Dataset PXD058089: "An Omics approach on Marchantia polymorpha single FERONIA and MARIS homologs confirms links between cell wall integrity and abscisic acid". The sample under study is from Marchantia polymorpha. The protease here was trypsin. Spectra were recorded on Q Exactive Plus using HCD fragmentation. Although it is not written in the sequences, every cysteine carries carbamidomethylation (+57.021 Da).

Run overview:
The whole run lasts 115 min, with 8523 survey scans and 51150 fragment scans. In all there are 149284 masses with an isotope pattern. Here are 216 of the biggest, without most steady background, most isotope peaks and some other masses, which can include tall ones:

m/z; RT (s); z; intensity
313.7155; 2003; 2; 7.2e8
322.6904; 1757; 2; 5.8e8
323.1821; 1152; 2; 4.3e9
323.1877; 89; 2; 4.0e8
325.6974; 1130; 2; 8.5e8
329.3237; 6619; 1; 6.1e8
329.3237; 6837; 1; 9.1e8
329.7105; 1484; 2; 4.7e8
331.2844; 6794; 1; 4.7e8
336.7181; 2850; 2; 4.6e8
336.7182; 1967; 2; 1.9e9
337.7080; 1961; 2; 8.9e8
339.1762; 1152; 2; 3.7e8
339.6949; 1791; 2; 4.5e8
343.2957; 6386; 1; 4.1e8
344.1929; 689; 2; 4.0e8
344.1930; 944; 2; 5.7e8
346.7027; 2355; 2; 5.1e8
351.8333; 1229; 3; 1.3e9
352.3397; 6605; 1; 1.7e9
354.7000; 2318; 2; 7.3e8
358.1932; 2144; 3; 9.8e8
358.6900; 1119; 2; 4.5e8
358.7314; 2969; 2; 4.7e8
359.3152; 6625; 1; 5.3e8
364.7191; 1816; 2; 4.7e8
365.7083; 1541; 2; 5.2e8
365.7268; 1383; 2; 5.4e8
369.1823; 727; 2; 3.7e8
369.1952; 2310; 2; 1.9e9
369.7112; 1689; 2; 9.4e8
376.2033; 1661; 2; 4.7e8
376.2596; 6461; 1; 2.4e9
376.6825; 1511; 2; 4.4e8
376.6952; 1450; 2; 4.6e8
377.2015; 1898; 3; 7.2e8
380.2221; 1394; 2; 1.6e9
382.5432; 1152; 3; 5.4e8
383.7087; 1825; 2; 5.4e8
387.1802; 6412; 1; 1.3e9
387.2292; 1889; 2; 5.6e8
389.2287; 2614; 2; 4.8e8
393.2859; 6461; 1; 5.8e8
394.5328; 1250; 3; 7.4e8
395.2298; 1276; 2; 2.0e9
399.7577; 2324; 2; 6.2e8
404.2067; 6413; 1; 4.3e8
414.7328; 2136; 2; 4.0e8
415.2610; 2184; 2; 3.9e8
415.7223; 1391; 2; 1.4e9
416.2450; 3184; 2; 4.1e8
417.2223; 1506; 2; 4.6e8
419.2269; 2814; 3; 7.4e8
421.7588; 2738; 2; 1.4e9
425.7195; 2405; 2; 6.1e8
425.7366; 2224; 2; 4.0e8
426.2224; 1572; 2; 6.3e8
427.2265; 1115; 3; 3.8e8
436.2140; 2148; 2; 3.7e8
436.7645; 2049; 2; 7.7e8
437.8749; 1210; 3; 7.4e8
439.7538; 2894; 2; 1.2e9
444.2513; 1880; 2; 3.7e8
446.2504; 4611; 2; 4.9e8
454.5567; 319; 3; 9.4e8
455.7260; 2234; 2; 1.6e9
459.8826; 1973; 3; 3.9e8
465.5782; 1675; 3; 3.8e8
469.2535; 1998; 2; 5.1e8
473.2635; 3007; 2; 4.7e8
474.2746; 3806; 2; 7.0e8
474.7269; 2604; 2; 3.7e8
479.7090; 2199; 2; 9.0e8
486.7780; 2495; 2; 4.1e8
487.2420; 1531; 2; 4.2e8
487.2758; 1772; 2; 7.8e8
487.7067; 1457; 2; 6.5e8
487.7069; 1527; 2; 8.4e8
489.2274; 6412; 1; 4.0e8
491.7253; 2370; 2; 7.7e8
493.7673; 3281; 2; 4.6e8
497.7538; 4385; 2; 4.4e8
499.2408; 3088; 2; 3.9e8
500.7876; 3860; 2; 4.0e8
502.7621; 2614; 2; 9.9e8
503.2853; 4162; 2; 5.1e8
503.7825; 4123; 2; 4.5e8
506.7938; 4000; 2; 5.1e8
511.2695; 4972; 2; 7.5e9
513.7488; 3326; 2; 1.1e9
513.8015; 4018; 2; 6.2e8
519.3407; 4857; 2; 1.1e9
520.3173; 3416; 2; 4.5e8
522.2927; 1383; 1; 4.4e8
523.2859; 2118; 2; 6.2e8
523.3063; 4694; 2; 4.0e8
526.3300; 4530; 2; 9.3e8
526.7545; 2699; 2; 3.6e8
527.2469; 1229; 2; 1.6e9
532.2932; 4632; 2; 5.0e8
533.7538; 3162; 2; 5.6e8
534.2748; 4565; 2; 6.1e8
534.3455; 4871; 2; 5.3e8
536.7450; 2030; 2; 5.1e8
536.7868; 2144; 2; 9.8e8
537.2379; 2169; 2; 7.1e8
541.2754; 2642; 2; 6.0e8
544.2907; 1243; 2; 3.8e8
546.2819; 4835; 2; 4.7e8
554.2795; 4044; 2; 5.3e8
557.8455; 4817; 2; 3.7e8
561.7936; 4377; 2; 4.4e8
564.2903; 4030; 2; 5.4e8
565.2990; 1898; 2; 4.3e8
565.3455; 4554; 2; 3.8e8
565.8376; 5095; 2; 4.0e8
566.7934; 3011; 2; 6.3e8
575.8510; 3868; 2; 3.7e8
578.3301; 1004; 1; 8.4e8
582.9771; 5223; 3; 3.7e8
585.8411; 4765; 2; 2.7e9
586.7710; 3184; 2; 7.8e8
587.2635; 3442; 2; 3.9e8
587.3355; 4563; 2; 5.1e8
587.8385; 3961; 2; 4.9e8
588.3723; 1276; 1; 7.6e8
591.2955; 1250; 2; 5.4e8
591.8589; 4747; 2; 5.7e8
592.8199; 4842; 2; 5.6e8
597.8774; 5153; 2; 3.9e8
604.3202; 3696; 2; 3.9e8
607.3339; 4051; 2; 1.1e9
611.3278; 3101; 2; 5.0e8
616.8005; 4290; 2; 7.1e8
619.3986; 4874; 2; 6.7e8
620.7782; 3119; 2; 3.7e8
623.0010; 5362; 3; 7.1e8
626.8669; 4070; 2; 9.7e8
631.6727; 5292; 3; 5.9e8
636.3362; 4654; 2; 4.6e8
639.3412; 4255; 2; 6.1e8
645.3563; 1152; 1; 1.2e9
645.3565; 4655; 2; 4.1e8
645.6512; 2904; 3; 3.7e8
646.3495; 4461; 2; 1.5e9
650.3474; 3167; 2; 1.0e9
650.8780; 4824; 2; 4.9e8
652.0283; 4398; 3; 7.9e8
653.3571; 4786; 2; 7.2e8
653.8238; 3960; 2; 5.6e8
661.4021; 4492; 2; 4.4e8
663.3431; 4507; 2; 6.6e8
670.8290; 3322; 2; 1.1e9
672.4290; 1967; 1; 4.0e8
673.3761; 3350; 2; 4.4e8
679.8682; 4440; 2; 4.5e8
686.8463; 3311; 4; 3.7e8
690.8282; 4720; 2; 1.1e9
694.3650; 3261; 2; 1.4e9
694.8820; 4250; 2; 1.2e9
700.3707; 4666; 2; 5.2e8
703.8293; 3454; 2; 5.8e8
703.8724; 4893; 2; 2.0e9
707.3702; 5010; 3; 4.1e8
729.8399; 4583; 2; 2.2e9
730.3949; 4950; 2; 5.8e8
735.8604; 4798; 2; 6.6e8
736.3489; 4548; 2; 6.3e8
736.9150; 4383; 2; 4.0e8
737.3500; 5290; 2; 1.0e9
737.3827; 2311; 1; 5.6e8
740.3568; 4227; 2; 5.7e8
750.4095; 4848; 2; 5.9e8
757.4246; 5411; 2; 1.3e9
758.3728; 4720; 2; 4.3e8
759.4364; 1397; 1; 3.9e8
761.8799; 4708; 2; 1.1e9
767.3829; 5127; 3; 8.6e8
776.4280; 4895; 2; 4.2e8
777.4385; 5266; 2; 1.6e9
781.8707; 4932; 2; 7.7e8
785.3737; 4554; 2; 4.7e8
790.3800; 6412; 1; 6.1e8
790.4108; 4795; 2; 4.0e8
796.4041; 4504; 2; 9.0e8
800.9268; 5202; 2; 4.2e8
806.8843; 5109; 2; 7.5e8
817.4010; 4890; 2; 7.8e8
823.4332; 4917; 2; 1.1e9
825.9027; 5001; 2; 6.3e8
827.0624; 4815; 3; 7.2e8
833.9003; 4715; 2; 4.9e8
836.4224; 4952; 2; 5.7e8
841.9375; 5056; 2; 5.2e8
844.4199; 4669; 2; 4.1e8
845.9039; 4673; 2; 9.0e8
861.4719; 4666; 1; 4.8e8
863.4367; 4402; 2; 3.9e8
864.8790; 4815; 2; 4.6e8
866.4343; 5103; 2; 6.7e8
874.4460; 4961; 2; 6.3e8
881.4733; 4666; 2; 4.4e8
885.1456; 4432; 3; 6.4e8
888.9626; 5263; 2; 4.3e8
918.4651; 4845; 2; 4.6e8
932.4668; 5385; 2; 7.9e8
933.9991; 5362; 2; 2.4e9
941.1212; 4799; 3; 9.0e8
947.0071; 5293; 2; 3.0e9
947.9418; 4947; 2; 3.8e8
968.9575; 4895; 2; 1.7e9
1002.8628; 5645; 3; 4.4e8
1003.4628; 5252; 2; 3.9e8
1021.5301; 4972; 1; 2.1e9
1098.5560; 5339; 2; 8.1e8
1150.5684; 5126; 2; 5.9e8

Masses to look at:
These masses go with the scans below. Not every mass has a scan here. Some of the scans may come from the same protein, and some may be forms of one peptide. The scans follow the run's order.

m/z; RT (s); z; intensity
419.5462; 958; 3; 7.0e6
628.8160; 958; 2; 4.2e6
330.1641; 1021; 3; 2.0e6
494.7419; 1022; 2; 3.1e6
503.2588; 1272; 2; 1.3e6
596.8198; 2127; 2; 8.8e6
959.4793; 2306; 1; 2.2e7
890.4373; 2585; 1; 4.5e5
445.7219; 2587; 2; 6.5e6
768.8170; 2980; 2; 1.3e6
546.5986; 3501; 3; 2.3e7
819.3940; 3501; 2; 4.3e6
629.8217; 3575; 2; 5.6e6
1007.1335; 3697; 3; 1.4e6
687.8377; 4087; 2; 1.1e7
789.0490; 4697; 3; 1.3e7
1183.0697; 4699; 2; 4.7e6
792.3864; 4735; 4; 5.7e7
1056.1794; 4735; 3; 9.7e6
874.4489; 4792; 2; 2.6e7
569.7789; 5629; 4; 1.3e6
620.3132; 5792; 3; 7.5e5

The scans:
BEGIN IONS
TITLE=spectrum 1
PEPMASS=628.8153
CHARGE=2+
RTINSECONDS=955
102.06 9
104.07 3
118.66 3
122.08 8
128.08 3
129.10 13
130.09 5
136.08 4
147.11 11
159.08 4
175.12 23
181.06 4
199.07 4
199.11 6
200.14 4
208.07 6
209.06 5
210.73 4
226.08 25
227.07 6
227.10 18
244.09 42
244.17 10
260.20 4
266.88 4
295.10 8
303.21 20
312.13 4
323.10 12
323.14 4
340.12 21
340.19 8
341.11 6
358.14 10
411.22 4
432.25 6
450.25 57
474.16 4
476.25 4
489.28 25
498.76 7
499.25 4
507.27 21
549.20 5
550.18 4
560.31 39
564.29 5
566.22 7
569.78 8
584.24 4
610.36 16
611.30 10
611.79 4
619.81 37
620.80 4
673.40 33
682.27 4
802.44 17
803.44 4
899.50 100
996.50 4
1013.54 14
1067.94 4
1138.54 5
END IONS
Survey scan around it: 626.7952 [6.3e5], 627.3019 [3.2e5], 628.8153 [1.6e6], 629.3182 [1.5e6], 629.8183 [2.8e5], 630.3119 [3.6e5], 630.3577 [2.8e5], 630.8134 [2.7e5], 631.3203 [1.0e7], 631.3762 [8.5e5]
Assignments: 102.06 a1; 175.12 y1; 199.11 int(PE-CO); 226.08 b2-H2O; 227.07 b2-NH3; 227.10 int(PE); 244.09 b2; 303.21 y2; 340.12 b3-H2O; 340.19 int(PEL); 341.11 b3-NH3; 358.14 b3; 411.22 int(PELA); 450.25 y8 2+; 489.28 y4; 498.76 y9-NH3 2+; 507.27 y9 2+; 560.31 y5; 564.29 y10 2+; 566.22 b5-H2O; 584.24 b5; 619.81 p-H2O 2+; 673.40 y6; 802.44 y7; 899.50 y8; 996.50 y9-NH3; 1013.54 y9
ID: ENNPELAGEKR (confidence 0.99)

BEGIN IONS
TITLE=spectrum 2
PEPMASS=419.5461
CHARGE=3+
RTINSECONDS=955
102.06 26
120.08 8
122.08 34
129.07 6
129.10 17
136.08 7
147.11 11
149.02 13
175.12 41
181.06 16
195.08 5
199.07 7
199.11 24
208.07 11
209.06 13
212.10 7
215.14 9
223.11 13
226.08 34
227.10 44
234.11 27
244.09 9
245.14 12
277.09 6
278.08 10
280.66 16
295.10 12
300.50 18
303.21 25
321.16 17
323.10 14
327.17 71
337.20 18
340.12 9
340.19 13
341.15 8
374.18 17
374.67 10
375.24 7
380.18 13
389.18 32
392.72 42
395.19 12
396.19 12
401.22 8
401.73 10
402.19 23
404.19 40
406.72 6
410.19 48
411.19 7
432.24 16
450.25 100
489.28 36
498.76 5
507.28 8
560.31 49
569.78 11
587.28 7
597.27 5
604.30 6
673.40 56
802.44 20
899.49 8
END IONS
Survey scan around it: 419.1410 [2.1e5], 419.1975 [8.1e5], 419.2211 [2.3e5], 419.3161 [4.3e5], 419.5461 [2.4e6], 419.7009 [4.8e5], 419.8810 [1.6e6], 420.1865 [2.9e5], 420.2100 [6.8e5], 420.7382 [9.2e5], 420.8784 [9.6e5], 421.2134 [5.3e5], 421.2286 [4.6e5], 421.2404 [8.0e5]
The same neutral mass as scan 1, in a different charge state and at about the same time. Recurring here: scan 1's y2, y4, y5, y6, y7, y8, y8 2+ and y9 2+.
Assignments: 102.06 a1; 129.07 int(AG); 175.12 y1; 199.11 int(PE-CO); 212.10 int(NP); 226.08 b2-H2O; 227.10 int(PE); 244.09 b2; 245.14 y4 2+; 280.66 y5 2+; 300.50 y8 3+; 303.21 y2; 337.20 y6 2+; 340.12 b3-H2O; 340.19 int(PEL); 341.15 int(NPE); 392.72 y7-H2O 2+; 450.25 y8 2+; 489.28 y4; 498.76 y9-NH3 2+; 507.28 y9 2+; 560.31 y5; 673.40 y6; 802.44 y7; 899.49 y8
ID: ENNPELAGEKR (confidence 0.99)

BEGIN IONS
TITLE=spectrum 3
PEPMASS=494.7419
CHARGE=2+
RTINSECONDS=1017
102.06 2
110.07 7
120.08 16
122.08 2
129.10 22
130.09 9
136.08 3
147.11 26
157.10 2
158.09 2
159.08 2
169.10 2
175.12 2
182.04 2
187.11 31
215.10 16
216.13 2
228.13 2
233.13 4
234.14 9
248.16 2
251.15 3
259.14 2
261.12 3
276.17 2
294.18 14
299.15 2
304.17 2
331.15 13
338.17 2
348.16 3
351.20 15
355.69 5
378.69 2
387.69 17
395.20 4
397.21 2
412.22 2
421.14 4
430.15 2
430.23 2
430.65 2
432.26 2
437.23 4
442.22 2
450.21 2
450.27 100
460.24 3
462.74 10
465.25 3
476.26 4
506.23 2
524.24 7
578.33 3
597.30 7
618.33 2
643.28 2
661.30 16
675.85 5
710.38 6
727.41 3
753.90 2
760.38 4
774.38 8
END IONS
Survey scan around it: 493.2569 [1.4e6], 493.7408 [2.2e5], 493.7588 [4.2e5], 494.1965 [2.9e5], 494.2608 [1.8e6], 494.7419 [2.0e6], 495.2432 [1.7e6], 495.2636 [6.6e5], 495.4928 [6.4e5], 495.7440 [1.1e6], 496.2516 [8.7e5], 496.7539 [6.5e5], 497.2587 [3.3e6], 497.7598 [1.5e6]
Assignments: 102.06 imm(E); 110.07 imm(H); 129.10 y1-H2O; 130.09 y1-NH3; 147.11 y1; 187.11 a2; 215.10 b2; 233.13 b4 2+; 248.16 y2; 299.15 y5-CH4SO 2+; 331.15 y5 2+; 355.69 y6-CH4SO 2+; 378.69 y6-H2O 2+; 387.69 y6 2+; 395.20 y3; 437.23 y7 2+; 460.24 y4-CH4SO; 462.74 p-CH4SO 2+; 465.25 b4; 506.23 y4-H2O; 524.24 y4; 597.30 y5-CH4SO; 643.28 y5-H2O; 661.30 y5; 710.38 y6-CH4SO; 774.38 y6
ID: DVLHEM(+15.99)TK (confidence 0.99)

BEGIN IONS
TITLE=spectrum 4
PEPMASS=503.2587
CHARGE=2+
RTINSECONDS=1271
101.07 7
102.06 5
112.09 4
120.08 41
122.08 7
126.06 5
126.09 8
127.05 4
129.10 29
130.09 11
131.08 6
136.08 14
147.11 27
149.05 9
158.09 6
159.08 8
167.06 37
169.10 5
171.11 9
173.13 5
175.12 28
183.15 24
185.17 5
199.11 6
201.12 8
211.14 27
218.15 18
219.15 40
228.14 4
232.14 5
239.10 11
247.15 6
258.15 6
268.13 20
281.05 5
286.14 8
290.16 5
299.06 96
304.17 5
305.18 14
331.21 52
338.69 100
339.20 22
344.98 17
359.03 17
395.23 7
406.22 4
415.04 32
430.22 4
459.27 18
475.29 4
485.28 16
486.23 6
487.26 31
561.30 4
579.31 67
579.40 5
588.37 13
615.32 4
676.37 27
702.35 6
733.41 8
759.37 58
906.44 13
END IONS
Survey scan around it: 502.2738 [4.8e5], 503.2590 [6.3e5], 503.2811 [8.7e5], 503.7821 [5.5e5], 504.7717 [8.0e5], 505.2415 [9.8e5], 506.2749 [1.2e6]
Assignments: 101.07 imm(Q); 112.09 imm(R-NH3); 120.08 imm(F); 158.09 y1-NH3; 175.12 y1; 219.15 a2; 247.15 b2; 304.17 b3; 487.26 y4; 615.32 y5; 702.35 y6; 759.37 y7; 906.44 y8
ID: VFGSQPSQR (confidence 0.99)

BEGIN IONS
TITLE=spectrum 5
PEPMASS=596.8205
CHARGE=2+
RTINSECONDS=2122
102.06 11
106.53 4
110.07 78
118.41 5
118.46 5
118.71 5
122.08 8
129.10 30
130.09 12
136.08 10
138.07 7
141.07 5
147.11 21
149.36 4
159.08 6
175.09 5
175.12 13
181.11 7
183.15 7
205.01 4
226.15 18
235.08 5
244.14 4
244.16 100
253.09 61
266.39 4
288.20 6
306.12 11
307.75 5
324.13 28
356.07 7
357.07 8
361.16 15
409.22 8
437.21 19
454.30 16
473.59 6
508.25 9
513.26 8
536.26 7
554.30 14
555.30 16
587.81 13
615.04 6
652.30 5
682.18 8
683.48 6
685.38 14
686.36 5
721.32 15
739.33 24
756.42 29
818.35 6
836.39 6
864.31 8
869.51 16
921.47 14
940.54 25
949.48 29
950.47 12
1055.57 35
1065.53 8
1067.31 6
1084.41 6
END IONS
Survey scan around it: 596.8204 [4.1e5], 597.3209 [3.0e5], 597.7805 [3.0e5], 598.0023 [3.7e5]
Assignments: 110.07 imm(H); 129.10 y1-H2O; 130.09 y1-NH3; 141.07 int(AS-H2O); 147.11 y1; 159.08 int(AS); 226.15 y2-H2O; 235.08 b2-H2O; 244.16 y2; 253.09 b2; 306.12 b3-H2O; 324.13 b3; 361.16 b8-H2O 2+; 409.22 a4; 437.21 b4; 454.30 y4; 508.25 b5; 587.81 p-H2O 2+; 652.30 b7; 685.38 y7; 721.32 b8-H2O; 739.33 b8; 756.42 y8; 836.39 b9; 869.51 y9; 921.47 a10; 940.54 y10; 949.48 b10; 1055.57 y11
ID: HDAIASGSPLPK (confidence 0.99)

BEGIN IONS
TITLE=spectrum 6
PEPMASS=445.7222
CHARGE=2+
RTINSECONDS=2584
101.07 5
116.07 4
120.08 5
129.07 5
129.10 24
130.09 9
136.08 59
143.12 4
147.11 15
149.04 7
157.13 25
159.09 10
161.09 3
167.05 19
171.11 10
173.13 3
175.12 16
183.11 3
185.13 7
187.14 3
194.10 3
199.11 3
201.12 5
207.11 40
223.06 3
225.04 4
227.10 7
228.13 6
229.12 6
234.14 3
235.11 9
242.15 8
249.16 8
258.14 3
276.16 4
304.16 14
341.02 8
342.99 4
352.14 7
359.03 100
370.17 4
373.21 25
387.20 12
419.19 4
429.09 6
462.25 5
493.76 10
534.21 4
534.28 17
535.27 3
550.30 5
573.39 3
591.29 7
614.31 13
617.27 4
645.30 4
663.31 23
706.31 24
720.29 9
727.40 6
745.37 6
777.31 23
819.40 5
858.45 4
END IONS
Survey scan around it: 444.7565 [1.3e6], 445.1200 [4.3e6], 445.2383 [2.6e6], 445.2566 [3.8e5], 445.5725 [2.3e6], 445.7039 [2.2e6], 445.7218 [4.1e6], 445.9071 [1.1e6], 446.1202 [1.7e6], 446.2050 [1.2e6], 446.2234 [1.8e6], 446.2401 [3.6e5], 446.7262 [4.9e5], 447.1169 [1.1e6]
Assignments: 101.07 a2; 120.08 imm(F); 129.07 b2; 175.12 y1; 228.13 b3; 370.17 y3-NH3; 387.20 y3; 645.30 y5-H2O; 663.31 y5; 819.40 y7
ID: AGVEFPDR (confidence 0.90)

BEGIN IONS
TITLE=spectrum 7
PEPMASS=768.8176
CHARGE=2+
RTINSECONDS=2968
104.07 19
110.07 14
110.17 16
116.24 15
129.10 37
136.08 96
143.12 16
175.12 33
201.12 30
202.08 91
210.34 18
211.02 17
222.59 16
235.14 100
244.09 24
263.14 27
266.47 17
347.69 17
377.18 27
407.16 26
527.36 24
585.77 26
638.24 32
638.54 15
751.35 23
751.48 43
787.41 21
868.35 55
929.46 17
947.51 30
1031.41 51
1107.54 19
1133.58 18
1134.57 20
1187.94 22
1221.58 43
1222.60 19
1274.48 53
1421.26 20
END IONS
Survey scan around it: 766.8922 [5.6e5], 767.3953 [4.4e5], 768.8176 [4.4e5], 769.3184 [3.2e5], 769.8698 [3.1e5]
Assignments: 129.10 y1-H2O; 136.08 imm(Y); 235.14 a2; 263.14 b2; 377.18 b3; 407.16 int(NEY); 638.24 y5; 868.35 y7; 1031.41 y8; 1274.48 y10
ID: YVNEYVMCNGCK (confidence 0.90)

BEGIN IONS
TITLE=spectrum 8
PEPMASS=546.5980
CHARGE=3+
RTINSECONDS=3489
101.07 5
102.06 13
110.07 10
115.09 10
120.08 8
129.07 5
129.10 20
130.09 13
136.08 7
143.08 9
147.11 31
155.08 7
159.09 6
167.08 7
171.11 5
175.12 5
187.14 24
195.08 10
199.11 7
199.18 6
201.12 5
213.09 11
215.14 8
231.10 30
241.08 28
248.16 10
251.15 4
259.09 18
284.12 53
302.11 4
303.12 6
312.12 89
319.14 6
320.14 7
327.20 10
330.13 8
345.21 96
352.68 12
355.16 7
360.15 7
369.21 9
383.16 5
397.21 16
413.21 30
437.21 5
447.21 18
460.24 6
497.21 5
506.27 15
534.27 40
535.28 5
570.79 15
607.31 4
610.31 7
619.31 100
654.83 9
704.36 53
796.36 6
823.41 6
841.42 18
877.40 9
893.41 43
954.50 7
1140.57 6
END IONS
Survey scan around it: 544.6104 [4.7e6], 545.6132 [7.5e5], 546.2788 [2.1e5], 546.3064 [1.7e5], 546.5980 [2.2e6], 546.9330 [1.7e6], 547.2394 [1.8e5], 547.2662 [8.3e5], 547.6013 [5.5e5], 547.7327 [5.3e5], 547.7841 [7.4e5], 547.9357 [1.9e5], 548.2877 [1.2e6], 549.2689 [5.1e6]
Assignments: 102.06 a1; 110.07 imm(H); 115.09 int(AA-CO); 120.08 imm(F); 129.10 y1-H2O; 130.09 y1-NH3; 143.08 int(AA); 147.11 y1; 155.08 int(PG); 171.11 int(PT-CO); 199.11 int(PT); 213.09 int(DP); 231.10 a2; 241.08 b2-H2O; 248.16 y2; 251.15 int(IH); 259.09 b2; 284.12 int(PGE); 312.12 b3-H2O; 327.20 y3-H2O; 330.13 b3; 345.21 y3; 352.68 y6 2+; 355.16 int(APGE); 360.15 int(PFD); 383.16 b4-H2O; 397.21 int(PGEI); 437.21 int(GEIH); 460.24 y4; 497.21 int(HPFD); 534.27 int(PGEIH); 570.79 y10 2+; 607.31 y5; 610.31 y11-H2O 2+; 619.31 y11 2+; 654.83 y12 2+; 704.36 y6; 823.41 y7-H2O; 841.42 y7; 954.50 y8; 1140.57 y10
ID: EEAAPGEIHPFDPTK (confidence 0.99)

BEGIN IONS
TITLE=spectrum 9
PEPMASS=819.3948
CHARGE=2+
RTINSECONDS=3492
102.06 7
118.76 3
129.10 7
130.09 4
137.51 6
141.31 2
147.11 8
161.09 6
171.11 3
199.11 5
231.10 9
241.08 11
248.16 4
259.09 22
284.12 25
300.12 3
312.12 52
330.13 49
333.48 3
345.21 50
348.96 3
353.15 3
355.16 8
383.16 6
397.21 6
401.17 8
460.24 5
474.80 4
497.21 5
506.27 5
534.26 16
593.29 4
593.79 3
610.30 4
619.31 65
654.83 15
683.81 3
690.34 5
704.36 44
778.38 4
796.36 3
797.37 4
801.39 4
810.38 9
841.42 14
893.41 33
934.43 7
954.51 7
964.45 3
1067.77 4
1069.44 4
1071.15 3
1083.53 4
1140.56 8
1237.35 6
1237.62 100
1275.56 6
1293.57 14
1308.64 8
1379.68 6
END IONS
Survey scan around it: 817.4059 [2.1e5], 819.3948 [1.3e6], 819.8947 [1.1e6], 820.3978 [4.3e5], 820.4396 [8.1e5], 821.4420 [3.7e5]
Same neutral mass as scan 8, at another charge and at about the same time. Recurring here: scan 8's y3, y4, y6, y7, y8, y10, y11 2+ and y12 2+.
Assignments: 102.06 a1; 129.10 y1-H2O; 130.09 y1-NH3; 147.11 y1; 171.11 int(PT-CO); 199.11 int(PT); 231.10 a2; 241.08 b2-H2O; 248.16 y2; 259.09 b2; 284.12 int(PGE); 312.12 b3-H2O; 330.13 b3; 345.21 y3; 355.16 int(APGE); 383.16 b4-H2O; 397.21 int(PGEI); 401.17 b4; 460.24 y4; 497.21 int(HPFD); 534.26 int(PGEIH); 610.30 y11-H2O 2+; 619.31 y11 2+; 654.83 y12 2+; 704.36 y6; 797.37 b8; 810.38 p-H2O 2+; 841.42 y7; 934.43 b9; 954.51 y8; 1140.56 y10; 1237.62 y11; 1275.56 b12-H2O; 1293.57 b12; 1379.68 y13
ID: EEAAPGEIHPFDPTK (confidence 0.99)

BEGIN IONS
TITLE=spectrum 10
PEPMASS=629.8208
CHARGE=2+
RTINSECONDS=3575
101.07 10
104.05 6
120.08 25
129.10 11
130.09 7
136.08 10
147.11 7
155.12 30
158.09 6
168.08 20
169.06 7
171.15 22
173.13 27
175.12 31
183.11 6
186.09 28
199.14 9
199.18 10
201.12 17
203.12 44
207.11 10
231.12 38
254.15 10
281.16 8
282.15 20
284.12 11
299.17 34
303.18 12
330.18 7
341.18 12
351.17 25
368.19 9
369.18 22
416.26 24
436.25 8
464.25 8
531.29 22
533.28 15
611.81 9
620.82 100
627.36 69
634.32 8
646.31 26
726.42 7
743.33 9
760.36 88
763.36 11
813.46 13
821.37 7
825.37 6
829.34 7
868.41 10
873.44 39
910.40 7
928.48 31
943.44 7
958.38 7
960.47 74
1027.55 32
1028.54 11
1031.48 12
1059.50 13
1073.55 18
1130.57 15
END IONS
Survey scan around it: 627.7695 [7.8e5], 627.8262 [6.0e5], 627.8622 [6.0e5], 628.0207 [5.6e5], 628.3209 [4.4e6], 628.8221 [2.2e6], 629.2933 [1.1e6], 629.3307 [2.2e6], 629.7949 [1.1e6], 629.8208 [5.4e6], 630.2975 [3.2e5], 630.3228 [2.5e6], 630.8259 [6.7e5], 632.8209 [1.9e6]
Assignments: 101.07 a1; 158.09 a2; 168.08 b2-H2O; 169.06 b2-NH3; 173.13 int(LS-CO); 175.12 y1; 183.11 int(LS-H2O); 186.09 b2; 201.12 int(LS); 281.16 b3-H2O; 282.15 b3-NH3; 299.17 b3; 303.18 y2; 368.19 b4-H2O; 369.18 b4-NH3; 416.26 y3; 531.29 y4; 620.82 p-H2O 2+; 646.31 y5; 743.33 y6-NH3; 760.36 y6; 825.37 b8-H2O; 873.44 y7; 943.44 y8-NH3; 960.47 y8; 1073.55 y9; 1130.57 y10
ID: QGLSLNDDLQR (confidence 0.99)

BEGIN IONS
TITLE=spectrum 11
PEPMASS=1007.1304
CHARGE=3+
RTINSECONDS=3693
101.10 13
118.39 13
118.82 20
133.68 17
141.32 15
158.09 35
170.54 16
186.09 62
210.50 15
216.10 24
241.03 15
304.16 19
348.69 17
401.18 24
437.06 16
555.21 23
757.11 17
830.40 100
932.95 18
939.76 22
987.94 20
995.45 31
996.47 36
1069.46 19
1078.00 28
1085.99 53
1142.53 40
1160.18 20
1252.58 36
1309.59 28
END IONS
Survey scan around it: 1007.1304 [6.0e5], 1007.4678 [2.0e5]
Assignments: none
ID: not identified

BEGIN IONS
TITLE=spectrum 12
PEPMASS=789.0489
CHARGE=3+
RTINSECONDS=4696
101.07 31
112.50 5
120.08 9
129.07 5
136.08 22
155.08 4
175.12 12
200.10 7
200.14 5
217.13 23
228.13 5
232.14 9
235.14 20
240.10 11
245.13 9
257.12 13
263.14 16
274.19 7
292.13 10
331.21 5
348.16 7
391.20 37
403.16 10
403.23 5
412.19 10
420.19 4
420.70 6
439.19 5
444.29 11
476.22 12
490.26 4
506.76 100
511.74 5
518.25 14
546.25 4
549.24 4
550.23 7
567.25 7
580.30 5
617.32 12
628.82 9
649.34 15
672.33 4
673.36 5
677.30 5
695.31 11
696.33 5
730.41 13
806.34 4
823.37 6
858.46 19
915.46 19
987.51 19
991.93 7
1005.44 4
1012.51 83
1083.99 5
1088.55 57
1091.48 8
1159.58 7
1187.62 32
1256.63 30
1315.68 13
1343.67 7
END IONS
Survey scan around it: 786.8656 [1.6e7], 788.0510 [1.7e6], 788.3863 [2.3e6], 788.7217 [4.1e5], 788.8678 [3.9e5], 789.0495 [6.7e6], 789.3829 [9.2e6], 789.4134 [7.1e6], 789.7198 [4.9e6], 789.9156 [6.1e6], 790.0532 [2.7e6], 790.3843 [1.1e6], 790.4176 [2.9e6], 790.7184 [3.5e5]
Assignments: 101.07 a1; 120.08 imm(F); 136.08 imm(Y); 155.08 int(PG); 175.12 y1; 200.10 int(QA); 217.13 int(PF-CO); 232.14 y2; 240.10 b2-NH3; 245.13 int(PF); 257.12 b2; 292.13 int(QY); 331.21 y3; 403.16 b3-NH3; 420.19 b3; 439.19 int(QYF); 444.29 y4; 506.76 y10 2+; 549.24 b4-H2O; 550.23 b4-NH3; 567.25 b4; 580.30 y11 2+; 628.82 y12 2+; 673.36 y6; 677.30 b5-H2O; 695.31 b5; 806.34 b6-NH3; 823.37 b6; 915.46 y9; 1005.44 b8-NH3; 1012.51 y10; 1091.48 b9-H2O; 1159.58 y11; 1256.63 y12; 1343.67 y13
ID: QQYFQQQASPFPGGQNDLVGR (confidence 0.99)
Probable second peptide in the scan: VYQVTEQLVDEVR/2 at m/z 789.41, with 263.14 b2; 274.19 y2; 391.20 b3; 403.23 y3; 490.26 b4; 518.25 y4; 617.32 y5; 730.41 y6; 987.51 y8; 1088.55 y9; 1187.62 y10; 1315.68 y11

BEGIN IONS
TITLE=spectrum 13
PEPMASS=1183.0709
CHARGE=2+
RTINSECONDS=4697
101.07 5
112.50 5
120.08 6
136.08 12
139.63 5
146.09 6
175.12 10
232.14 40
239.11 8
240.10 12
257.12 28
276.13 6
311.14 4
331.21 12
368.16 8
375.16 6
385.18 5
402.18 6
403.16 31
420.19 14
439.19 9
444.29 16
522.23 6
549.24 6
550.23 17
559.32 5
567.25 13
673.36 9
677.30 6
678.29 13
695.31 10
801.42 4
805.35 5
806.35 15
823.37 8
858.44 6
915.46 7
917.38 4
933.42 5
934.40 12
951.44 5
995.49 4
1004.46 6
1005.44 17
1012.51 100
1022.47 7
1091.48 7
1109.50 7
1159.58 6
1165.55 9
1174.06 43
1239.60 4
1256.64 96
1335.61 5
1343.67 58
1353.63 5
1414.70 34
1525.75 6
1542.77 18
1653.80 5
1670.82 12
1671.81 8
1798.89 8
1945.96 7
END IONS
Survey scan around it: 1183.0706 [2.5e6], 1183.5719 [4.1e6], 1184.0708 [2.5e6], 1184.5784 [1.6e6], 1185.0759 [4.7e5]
The same neutral mass as scan 12, at another charge and at about the same time. Recurring here: that scan's y3, y4, y6, y9, y10, y11, y12 and y13.
Assignments: 101.07 a1; 120.08 imm(F); 136.08 imm(Y); 175.12 y1; 232.14 y2; 239.11 b2-H2O; 240.10 b2-NH3; 257.12 b2; 276.13 int(FQ); 311.14 int(YF); 331.21 y3; 385.18 int(QQQ); 402.18 b3-H2O; 403.16 b3-NH3; 420.19 b3; 439.19 int(QYF); 444.29 y4; 549.24 b4-H2O; 550.23 b4-NH3; 559.32 y5; 567.25 b4; 673.36 y6; 677.30 b5-H2O; 678.29 b5-NH3; 695.31 b5; 801.42 y7; 805.35 b6-H2O; 806.35 b6-NH3; 823.37 b6; 858.44 y8; 915.46 y9; 933.42 b7-H2O; 934.40 b7-NH3; 951.44 b7; 995.49 y10-NH3; 1004.46 b8-H2O; 1005.44 b8-NH3; 1012.51 y10; 1022.47 b8; 1091.48 b9-H2O; 1109.50 b9; 1159.58 y11; 1174.06 p-H2O 2+; 1239.60 y12-NH3; 1256.64 y12; 1335.61 b11-H2O; 1343.67 y13; 1353.63 b11; 1414.70 y14; 1525.75 y15-NH3; 1542.77 y15; 1653.80 y16-NH3; 1670.82 y16; 1798.89 y17; 1945.96 y18
ID: QQYFQQQASPFPGGQNDLVGR (confidence 0.99)

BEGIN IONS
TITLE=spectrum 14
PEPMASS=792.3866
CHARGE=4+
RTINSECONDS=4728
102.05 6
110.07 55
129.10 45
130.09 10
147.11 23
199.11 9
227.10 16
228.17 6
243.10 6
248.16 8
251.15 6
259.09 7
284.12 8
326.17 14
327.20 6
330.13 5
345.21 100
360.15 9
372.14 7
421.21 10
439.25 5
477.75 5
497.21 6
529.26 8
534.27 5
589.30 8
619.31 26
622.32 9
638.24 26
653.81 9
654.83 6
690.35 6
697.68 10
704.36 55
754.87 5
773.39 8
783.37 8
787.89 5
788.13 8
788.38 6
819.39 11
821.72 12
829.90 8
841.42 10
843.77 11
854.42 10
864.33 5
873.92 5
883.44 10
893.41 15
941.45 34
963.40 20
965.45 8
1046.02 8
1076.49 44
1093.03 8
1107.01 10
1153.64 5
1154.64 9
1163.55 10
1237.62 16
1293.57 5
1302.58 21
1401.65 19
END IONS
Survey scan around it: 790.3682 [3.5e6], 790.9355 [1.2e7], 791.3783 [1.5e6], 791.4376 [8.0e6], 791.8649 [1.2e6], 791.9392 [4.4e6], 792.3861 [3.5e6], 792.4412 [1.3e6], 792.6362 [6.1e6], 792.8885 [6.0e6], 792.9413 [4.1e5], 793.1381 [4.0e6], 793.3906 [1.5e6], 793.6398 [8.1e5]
Compared with scan 9, the neutral mass is about 1528.74 Da heavier. Recurring here: that scan's y1, y2, y3, y6, y7, y11, y11 2+ and y12 2+.
Assignments: 102.05 imm(E); 110.07 imm(H); 129.10 y1-H2O; 130.09 y1-NH3; 147.11 y1; 199.11 int(PT); 227.10 int(PE); 228.17 int(VK); 243.10 b2; 248.16 y2; 251.15 int(IH); 259.09 int(EE); 284.12 int(PGE); 326.17 int(PEV); 327.20 y3-H2O; 330.13 int(EEA); 345.21 y3; 360.15 int(PFD); 372.14 b3; 421.21 y7 2+; 439.25 int(PEVL); 477.75 y8 2+; 497.21 int(HPFD); 534.27 int(PGEIH); 589.30 y16 3+; 619.31 y11 2+; 622.32 y17 3+; 638.24 b5; 654.83 y12 2+; 690.35 y13 2+; 697.68 y19 3+; 704.36 y6; 754.87 y14 2+; 787.89 p-H2O 4+; 788.13 p-NH3 4+; 788.38 p-NH3 4+ iso1; 819.39 y15 2+; 821.72 b22 3+; 829.90 b14 2+; 841.42 y7; 843.77 y23 3+; 864.33 b7; 883.44 y16 2+; 941.45 b25 3+; 963.40 b8; 965.45 b17 2+; 1046.02 y19 2+; 1076.49 b9; 1107.01 b20 2+; 1163.55 b21 2+; 1237.62 y11; 1302.58 b11; 1401.65 b12
ID: (+42.01)-AEEEHPEVLPEVKEEAAPGEIHPFDPTK (confidence 0.99)

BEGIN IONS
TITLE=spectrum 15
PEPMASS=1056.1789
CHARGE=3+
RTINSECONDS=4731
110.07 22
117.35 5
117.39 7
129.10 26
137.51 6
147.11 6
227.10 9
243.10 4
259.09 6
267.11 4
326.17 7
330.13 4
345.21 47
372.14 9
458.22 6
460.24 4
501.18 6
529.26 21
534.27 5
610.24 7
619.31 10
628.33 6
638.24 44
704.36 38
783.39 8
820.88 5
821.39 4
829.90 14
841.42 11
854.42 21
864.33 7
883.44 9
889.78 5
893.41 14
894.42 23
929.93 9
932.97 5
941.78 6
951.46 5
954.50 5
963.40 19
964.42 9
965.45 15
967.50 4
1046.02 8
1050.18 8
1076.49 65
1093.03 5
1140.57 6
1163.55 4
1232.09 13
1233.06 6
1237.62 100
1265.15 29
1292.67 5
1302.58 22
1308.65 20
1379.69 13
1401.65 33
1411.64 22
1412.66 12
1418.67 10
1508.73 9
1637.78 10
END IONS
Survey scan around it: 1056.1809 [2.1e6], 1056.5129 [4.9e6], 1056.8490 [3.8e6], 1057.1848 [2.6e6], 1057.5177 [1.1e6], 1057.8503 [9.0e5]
The same neutral mass as scan 14, at another charge and at about the same time. Shared peaks include scan 14's y1, y3, y6, y7, y11, y11 2+, y16 2+ and y19 2+.
Assignments: 110.07 imm(H); 129.10 y1-H2O; 147.11 y1; 227.10 int(PE); 243.10 b2; 259.09 int(EE); 267.11 int(EH); 326.17 int(PEV); 330.13 int(EEA); 345.21 y3; 372.14 b3; 458.22 int(KEEA); 460.24 y4; 501.18 b4; 534.27 int(PGEIH); 619.31 y11 2+; 638.24 b5; 704.36 y6; 829.90 b14 2+; 841.42 y7; 864.33 b7; 883.44 y16 2+; 894.42 b15 2+; 929.93 b16 2+; 932.97 y17 2+; 954.50 y8; 963.40 b8; 965.45 b17 2+; 1046.02 y19 2+; 1050.18 p-H2O 3+; 1076.49 b9; 1140.57 y10; 1163.55 b21 2+; 1232.09 b22 2+; 1237.62 y11; 1265.15 y23 2+; 1302.58 b11; 1308.65 y12; 1379.69 y13; 1401.65 b12; 1508.73 y14; 1637.78 y15
ID: (+42.01)-AEEEHPEVLPEVKEEAAPGEIHPFDPTK (confidence 0.99)

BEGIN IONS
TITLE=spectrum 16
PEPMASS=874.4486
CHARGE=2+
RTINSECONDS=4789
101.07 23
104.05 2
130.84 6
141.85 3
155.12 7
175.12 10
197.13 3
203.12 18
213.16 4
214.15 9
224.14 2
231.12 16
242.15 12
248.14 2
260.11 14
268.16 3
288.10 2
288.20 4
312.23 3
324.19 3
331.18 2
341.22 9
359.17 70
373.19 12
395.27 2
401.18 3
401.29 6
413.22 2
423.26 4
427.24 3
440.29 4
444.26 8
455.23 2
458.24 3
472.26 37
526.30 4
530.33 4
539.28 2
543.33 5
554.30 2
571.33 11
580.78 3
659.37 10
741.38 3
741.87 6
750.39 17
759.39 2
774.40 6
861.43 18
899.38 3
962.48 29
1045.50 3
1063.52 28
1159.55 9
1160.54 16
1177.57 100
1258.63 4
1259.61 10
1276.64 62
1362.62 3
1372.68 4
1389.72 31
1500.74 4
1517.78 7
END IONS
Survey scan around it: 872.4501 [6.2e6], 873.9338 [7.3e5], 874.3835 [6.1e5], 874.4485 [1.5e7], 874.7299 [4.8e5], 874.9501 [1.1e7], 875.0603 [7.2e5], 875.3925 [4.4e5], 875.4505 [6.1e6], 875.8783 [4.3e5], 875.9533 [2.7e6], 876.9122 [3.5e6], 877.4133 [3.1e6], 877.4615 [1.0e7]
Assignments: 101.07 imm(Q); 104.05 imm(M); 175.12 y1; 203.12 a2; 213.16 int(LV); 214.15 int(QL-CO); 231.12 b2; 242.15 int(QL); 260.11 int(MQ); 288.20 y2; 331.18 a3; 341.22 int(QLV); 359.17 b3; 373.19 int(MQL); 401.29 y3; 444.26 a4; 455.23 b4-NH3; 472.26 b4; 530.33 y4; 543.33 a5; 554.30 b5-NH3; 571.33 b5; 580.78 y10-NH3 2+; 659.37 y5; 750.39 y13-H2O 2+; 759.39 y13 2+; 774.40 y6; 861.43 y7; 962.48 y8; 1063.52 y9; 1159.55 y10-H2O; 1160.54 y10-NH3; 1177.57 y10; 1258.63 y11-H2O; 1259.61 y11-NH3; 1276.64 y11; 1372.68 y12-NH3; 1389.72 y12; 1517.78 y13
ID: VMQLVNTTSDEELLR (confidence 0.99)

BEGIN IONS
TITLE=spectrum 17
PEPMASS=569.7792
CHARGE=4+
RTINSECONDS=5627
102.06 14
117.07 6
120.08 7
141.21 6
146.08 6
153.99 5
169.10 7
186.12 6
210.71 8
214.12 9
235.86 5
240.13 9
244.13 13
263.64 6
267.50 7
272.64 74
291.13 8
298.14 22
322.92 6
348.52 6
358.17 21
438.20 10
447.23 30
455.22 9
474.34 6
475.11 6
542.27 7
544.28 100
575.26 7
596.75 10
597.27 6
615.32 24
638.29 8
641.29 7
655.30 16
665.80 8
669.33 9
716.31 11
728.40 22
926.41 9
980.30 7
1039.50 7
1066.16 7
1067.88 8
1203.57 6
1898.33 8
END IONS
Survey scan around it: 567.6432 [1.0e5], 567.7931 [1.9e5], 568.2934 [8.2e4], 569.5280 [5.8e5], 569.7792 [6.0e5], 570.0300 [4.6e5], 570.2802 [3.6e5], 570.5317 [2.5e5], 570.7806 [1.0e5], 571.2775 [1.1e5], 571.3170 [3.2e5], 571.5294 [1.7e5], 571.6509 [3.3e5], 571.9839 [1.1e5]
Assignments: none
ID: none found

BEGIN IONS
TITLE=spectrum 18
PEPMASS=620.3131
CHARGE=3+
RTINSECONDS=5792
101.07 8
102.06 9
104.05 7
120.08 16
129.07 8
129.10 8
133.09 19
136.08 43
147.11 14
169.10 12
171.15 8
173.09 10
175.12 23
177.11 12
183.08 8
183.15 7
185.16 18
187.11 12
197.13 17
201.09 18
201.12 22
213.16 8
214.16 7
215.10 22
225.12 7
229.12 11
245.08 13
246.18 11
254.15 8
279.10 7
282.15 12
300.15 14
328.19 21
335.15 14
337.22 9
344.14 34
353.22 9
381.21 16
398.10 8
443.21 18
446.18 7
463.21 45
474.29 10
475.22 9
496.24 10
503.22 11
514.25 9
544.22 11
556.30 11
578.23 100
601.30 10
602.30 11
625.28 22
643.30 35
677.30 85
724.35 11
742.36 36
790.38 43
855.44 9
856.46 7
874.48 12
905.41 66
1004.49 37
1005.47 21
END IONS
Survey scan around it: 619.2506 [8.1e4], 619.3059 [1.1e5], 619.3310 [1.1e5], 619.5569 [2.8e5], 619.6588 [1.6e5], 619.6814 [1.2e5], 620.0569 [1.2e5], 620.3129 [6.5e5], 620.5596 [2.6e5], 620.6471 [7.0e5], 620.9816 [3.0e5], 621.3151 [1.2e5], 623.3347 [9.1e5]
Assignments: 101.07 imm(Q); 102.06 a1; 173.09 a2; 175.12 y1; 183.08 b2-H2O; 185.16 int(VI-CO); 187.11 int(VD-CO); 201.09 b2; 201.12 int(EV-CO); 213.16 int(VI); 215.10 int(VD); 229.12 int(EV); 245.08 int(DE); 282.15 b3-H2O; 300.15 b3; 328.19 int(IVD); 335.15 y2; 344.14 int(VDE); 381.21 b4-H2O; 443.21 int(VVDE); 446.18 y3-NH3; 463.21 y3; 496.24 b5-H2O; 514.25 b5; 578.23 y4; 625.28 b6-H2O; 643.30 b6; 677.30 y5; 724.35 b7-H2O; 742.36 b7; 790.38 y6; 855.44 b8; 905.41 y7; 1004.49 y8
ID: EAVVDEVIVDLVDQCR (confidence 0.99)

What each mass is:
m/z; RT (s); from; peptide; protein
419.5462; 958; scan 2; ENNPELAGEKR; Eukaryotic translation initiation factor 2 subunit beta (A0A176VPK6)
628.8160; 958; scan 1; ENNPELAGEKR; Eukaryotic translation initiation factor 2 subunit beta (A0A176VPK6)
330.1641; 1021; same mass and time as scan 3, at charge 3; DVLHEM(+15.99)TK; VHS domain-containing protein (A0A176WGY4)
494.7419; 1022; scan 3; DVLHEM(+15.99)TK; VHS domain-containing protein (A0A176WGY4)
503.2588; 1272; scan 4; VFGSQPSQR; VHS domain-containing protein (A0A176WGY4)
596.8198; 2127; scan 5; HDAIASGSPLPK; VHS domain-containing protein (A0A176WGY4)
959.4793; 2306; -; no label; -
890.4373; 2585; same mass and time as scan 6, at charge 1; AGVEFPDR; VHS domain-containing protein (A0A176WGY4)
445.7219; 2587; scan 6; AGVEFPDR; VHS domain-containing protein (A0A176WGY4)
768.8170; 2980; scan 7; YVNEYVMCNGCK; Eukaryotic translation initiation factor 2 subunit beta (A0A176VPK6)
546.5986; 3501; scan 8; EEAAPGEIHPFDPTK; Eukaryotic translation initiation factor 2 subunit beta (A0A176VPK6)
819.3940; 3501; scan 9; EEAAPGEIHPFDPTK; Eukaryotic translation initiation factor 2 subunit beta (A0A176VPK6)
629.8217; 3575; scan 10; QGLSLNDDLQR; VHS domain-containing protein (A0A176WGY4)
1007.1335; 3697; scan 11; no label; -
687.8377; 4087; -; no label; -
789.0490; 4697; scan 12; QQYFQQQASPFPGGQNDLVGR; VHS domain-containing protein (A0A176WGY4)
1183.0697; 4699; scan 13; QQYFQQQASPFPGGQNDLVGR; VHS domain-containing protein (A0A176WGY4)
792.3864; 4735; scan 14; (+42.01)-AEEEHPEVLPEVKEEAAPGEIHPFDPTK; Eukaryotic translation initiation factor 2 subunit beta (A0A176VPK6)
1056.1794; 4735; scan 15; (+42.01)-AEEEHPEVLPEVKEEAAPGEIHPFDPTK; Eukaryotic translation initiation factor 2 subunit beta (A0A176VPK6)
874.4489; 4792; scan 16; VMQLVNTTSDEELLR; VHS domain-containing protein (A0A176WGY4)
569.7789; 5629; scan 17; no label; -
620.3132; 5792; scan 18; EAVVDEVIVDLVDQCR; VHS domain-containing protein (A0A176WGY4)

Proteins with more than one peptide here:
- Scans 1, 2, 7, 8, 9, 14 and 15: 4 peptides of Eukaryotic translation initiation factor 2 subunit beta (AXG93_1024s1010, A0A176VPK6). These scans cover residues 2-29, 146-156 and 230-241 of its 285 residues.
- Scans 3, 4, 5, 6, 10, 12, 13, 16 and 18: 8 peptides of VHS domain-containing protein (AXG93_1276s1050, A0A176WGY4). These scans cover residues 83-90, 135-142, 219-234, 240-265, 270-281, 340-348 and 576-596 of its 668 residues.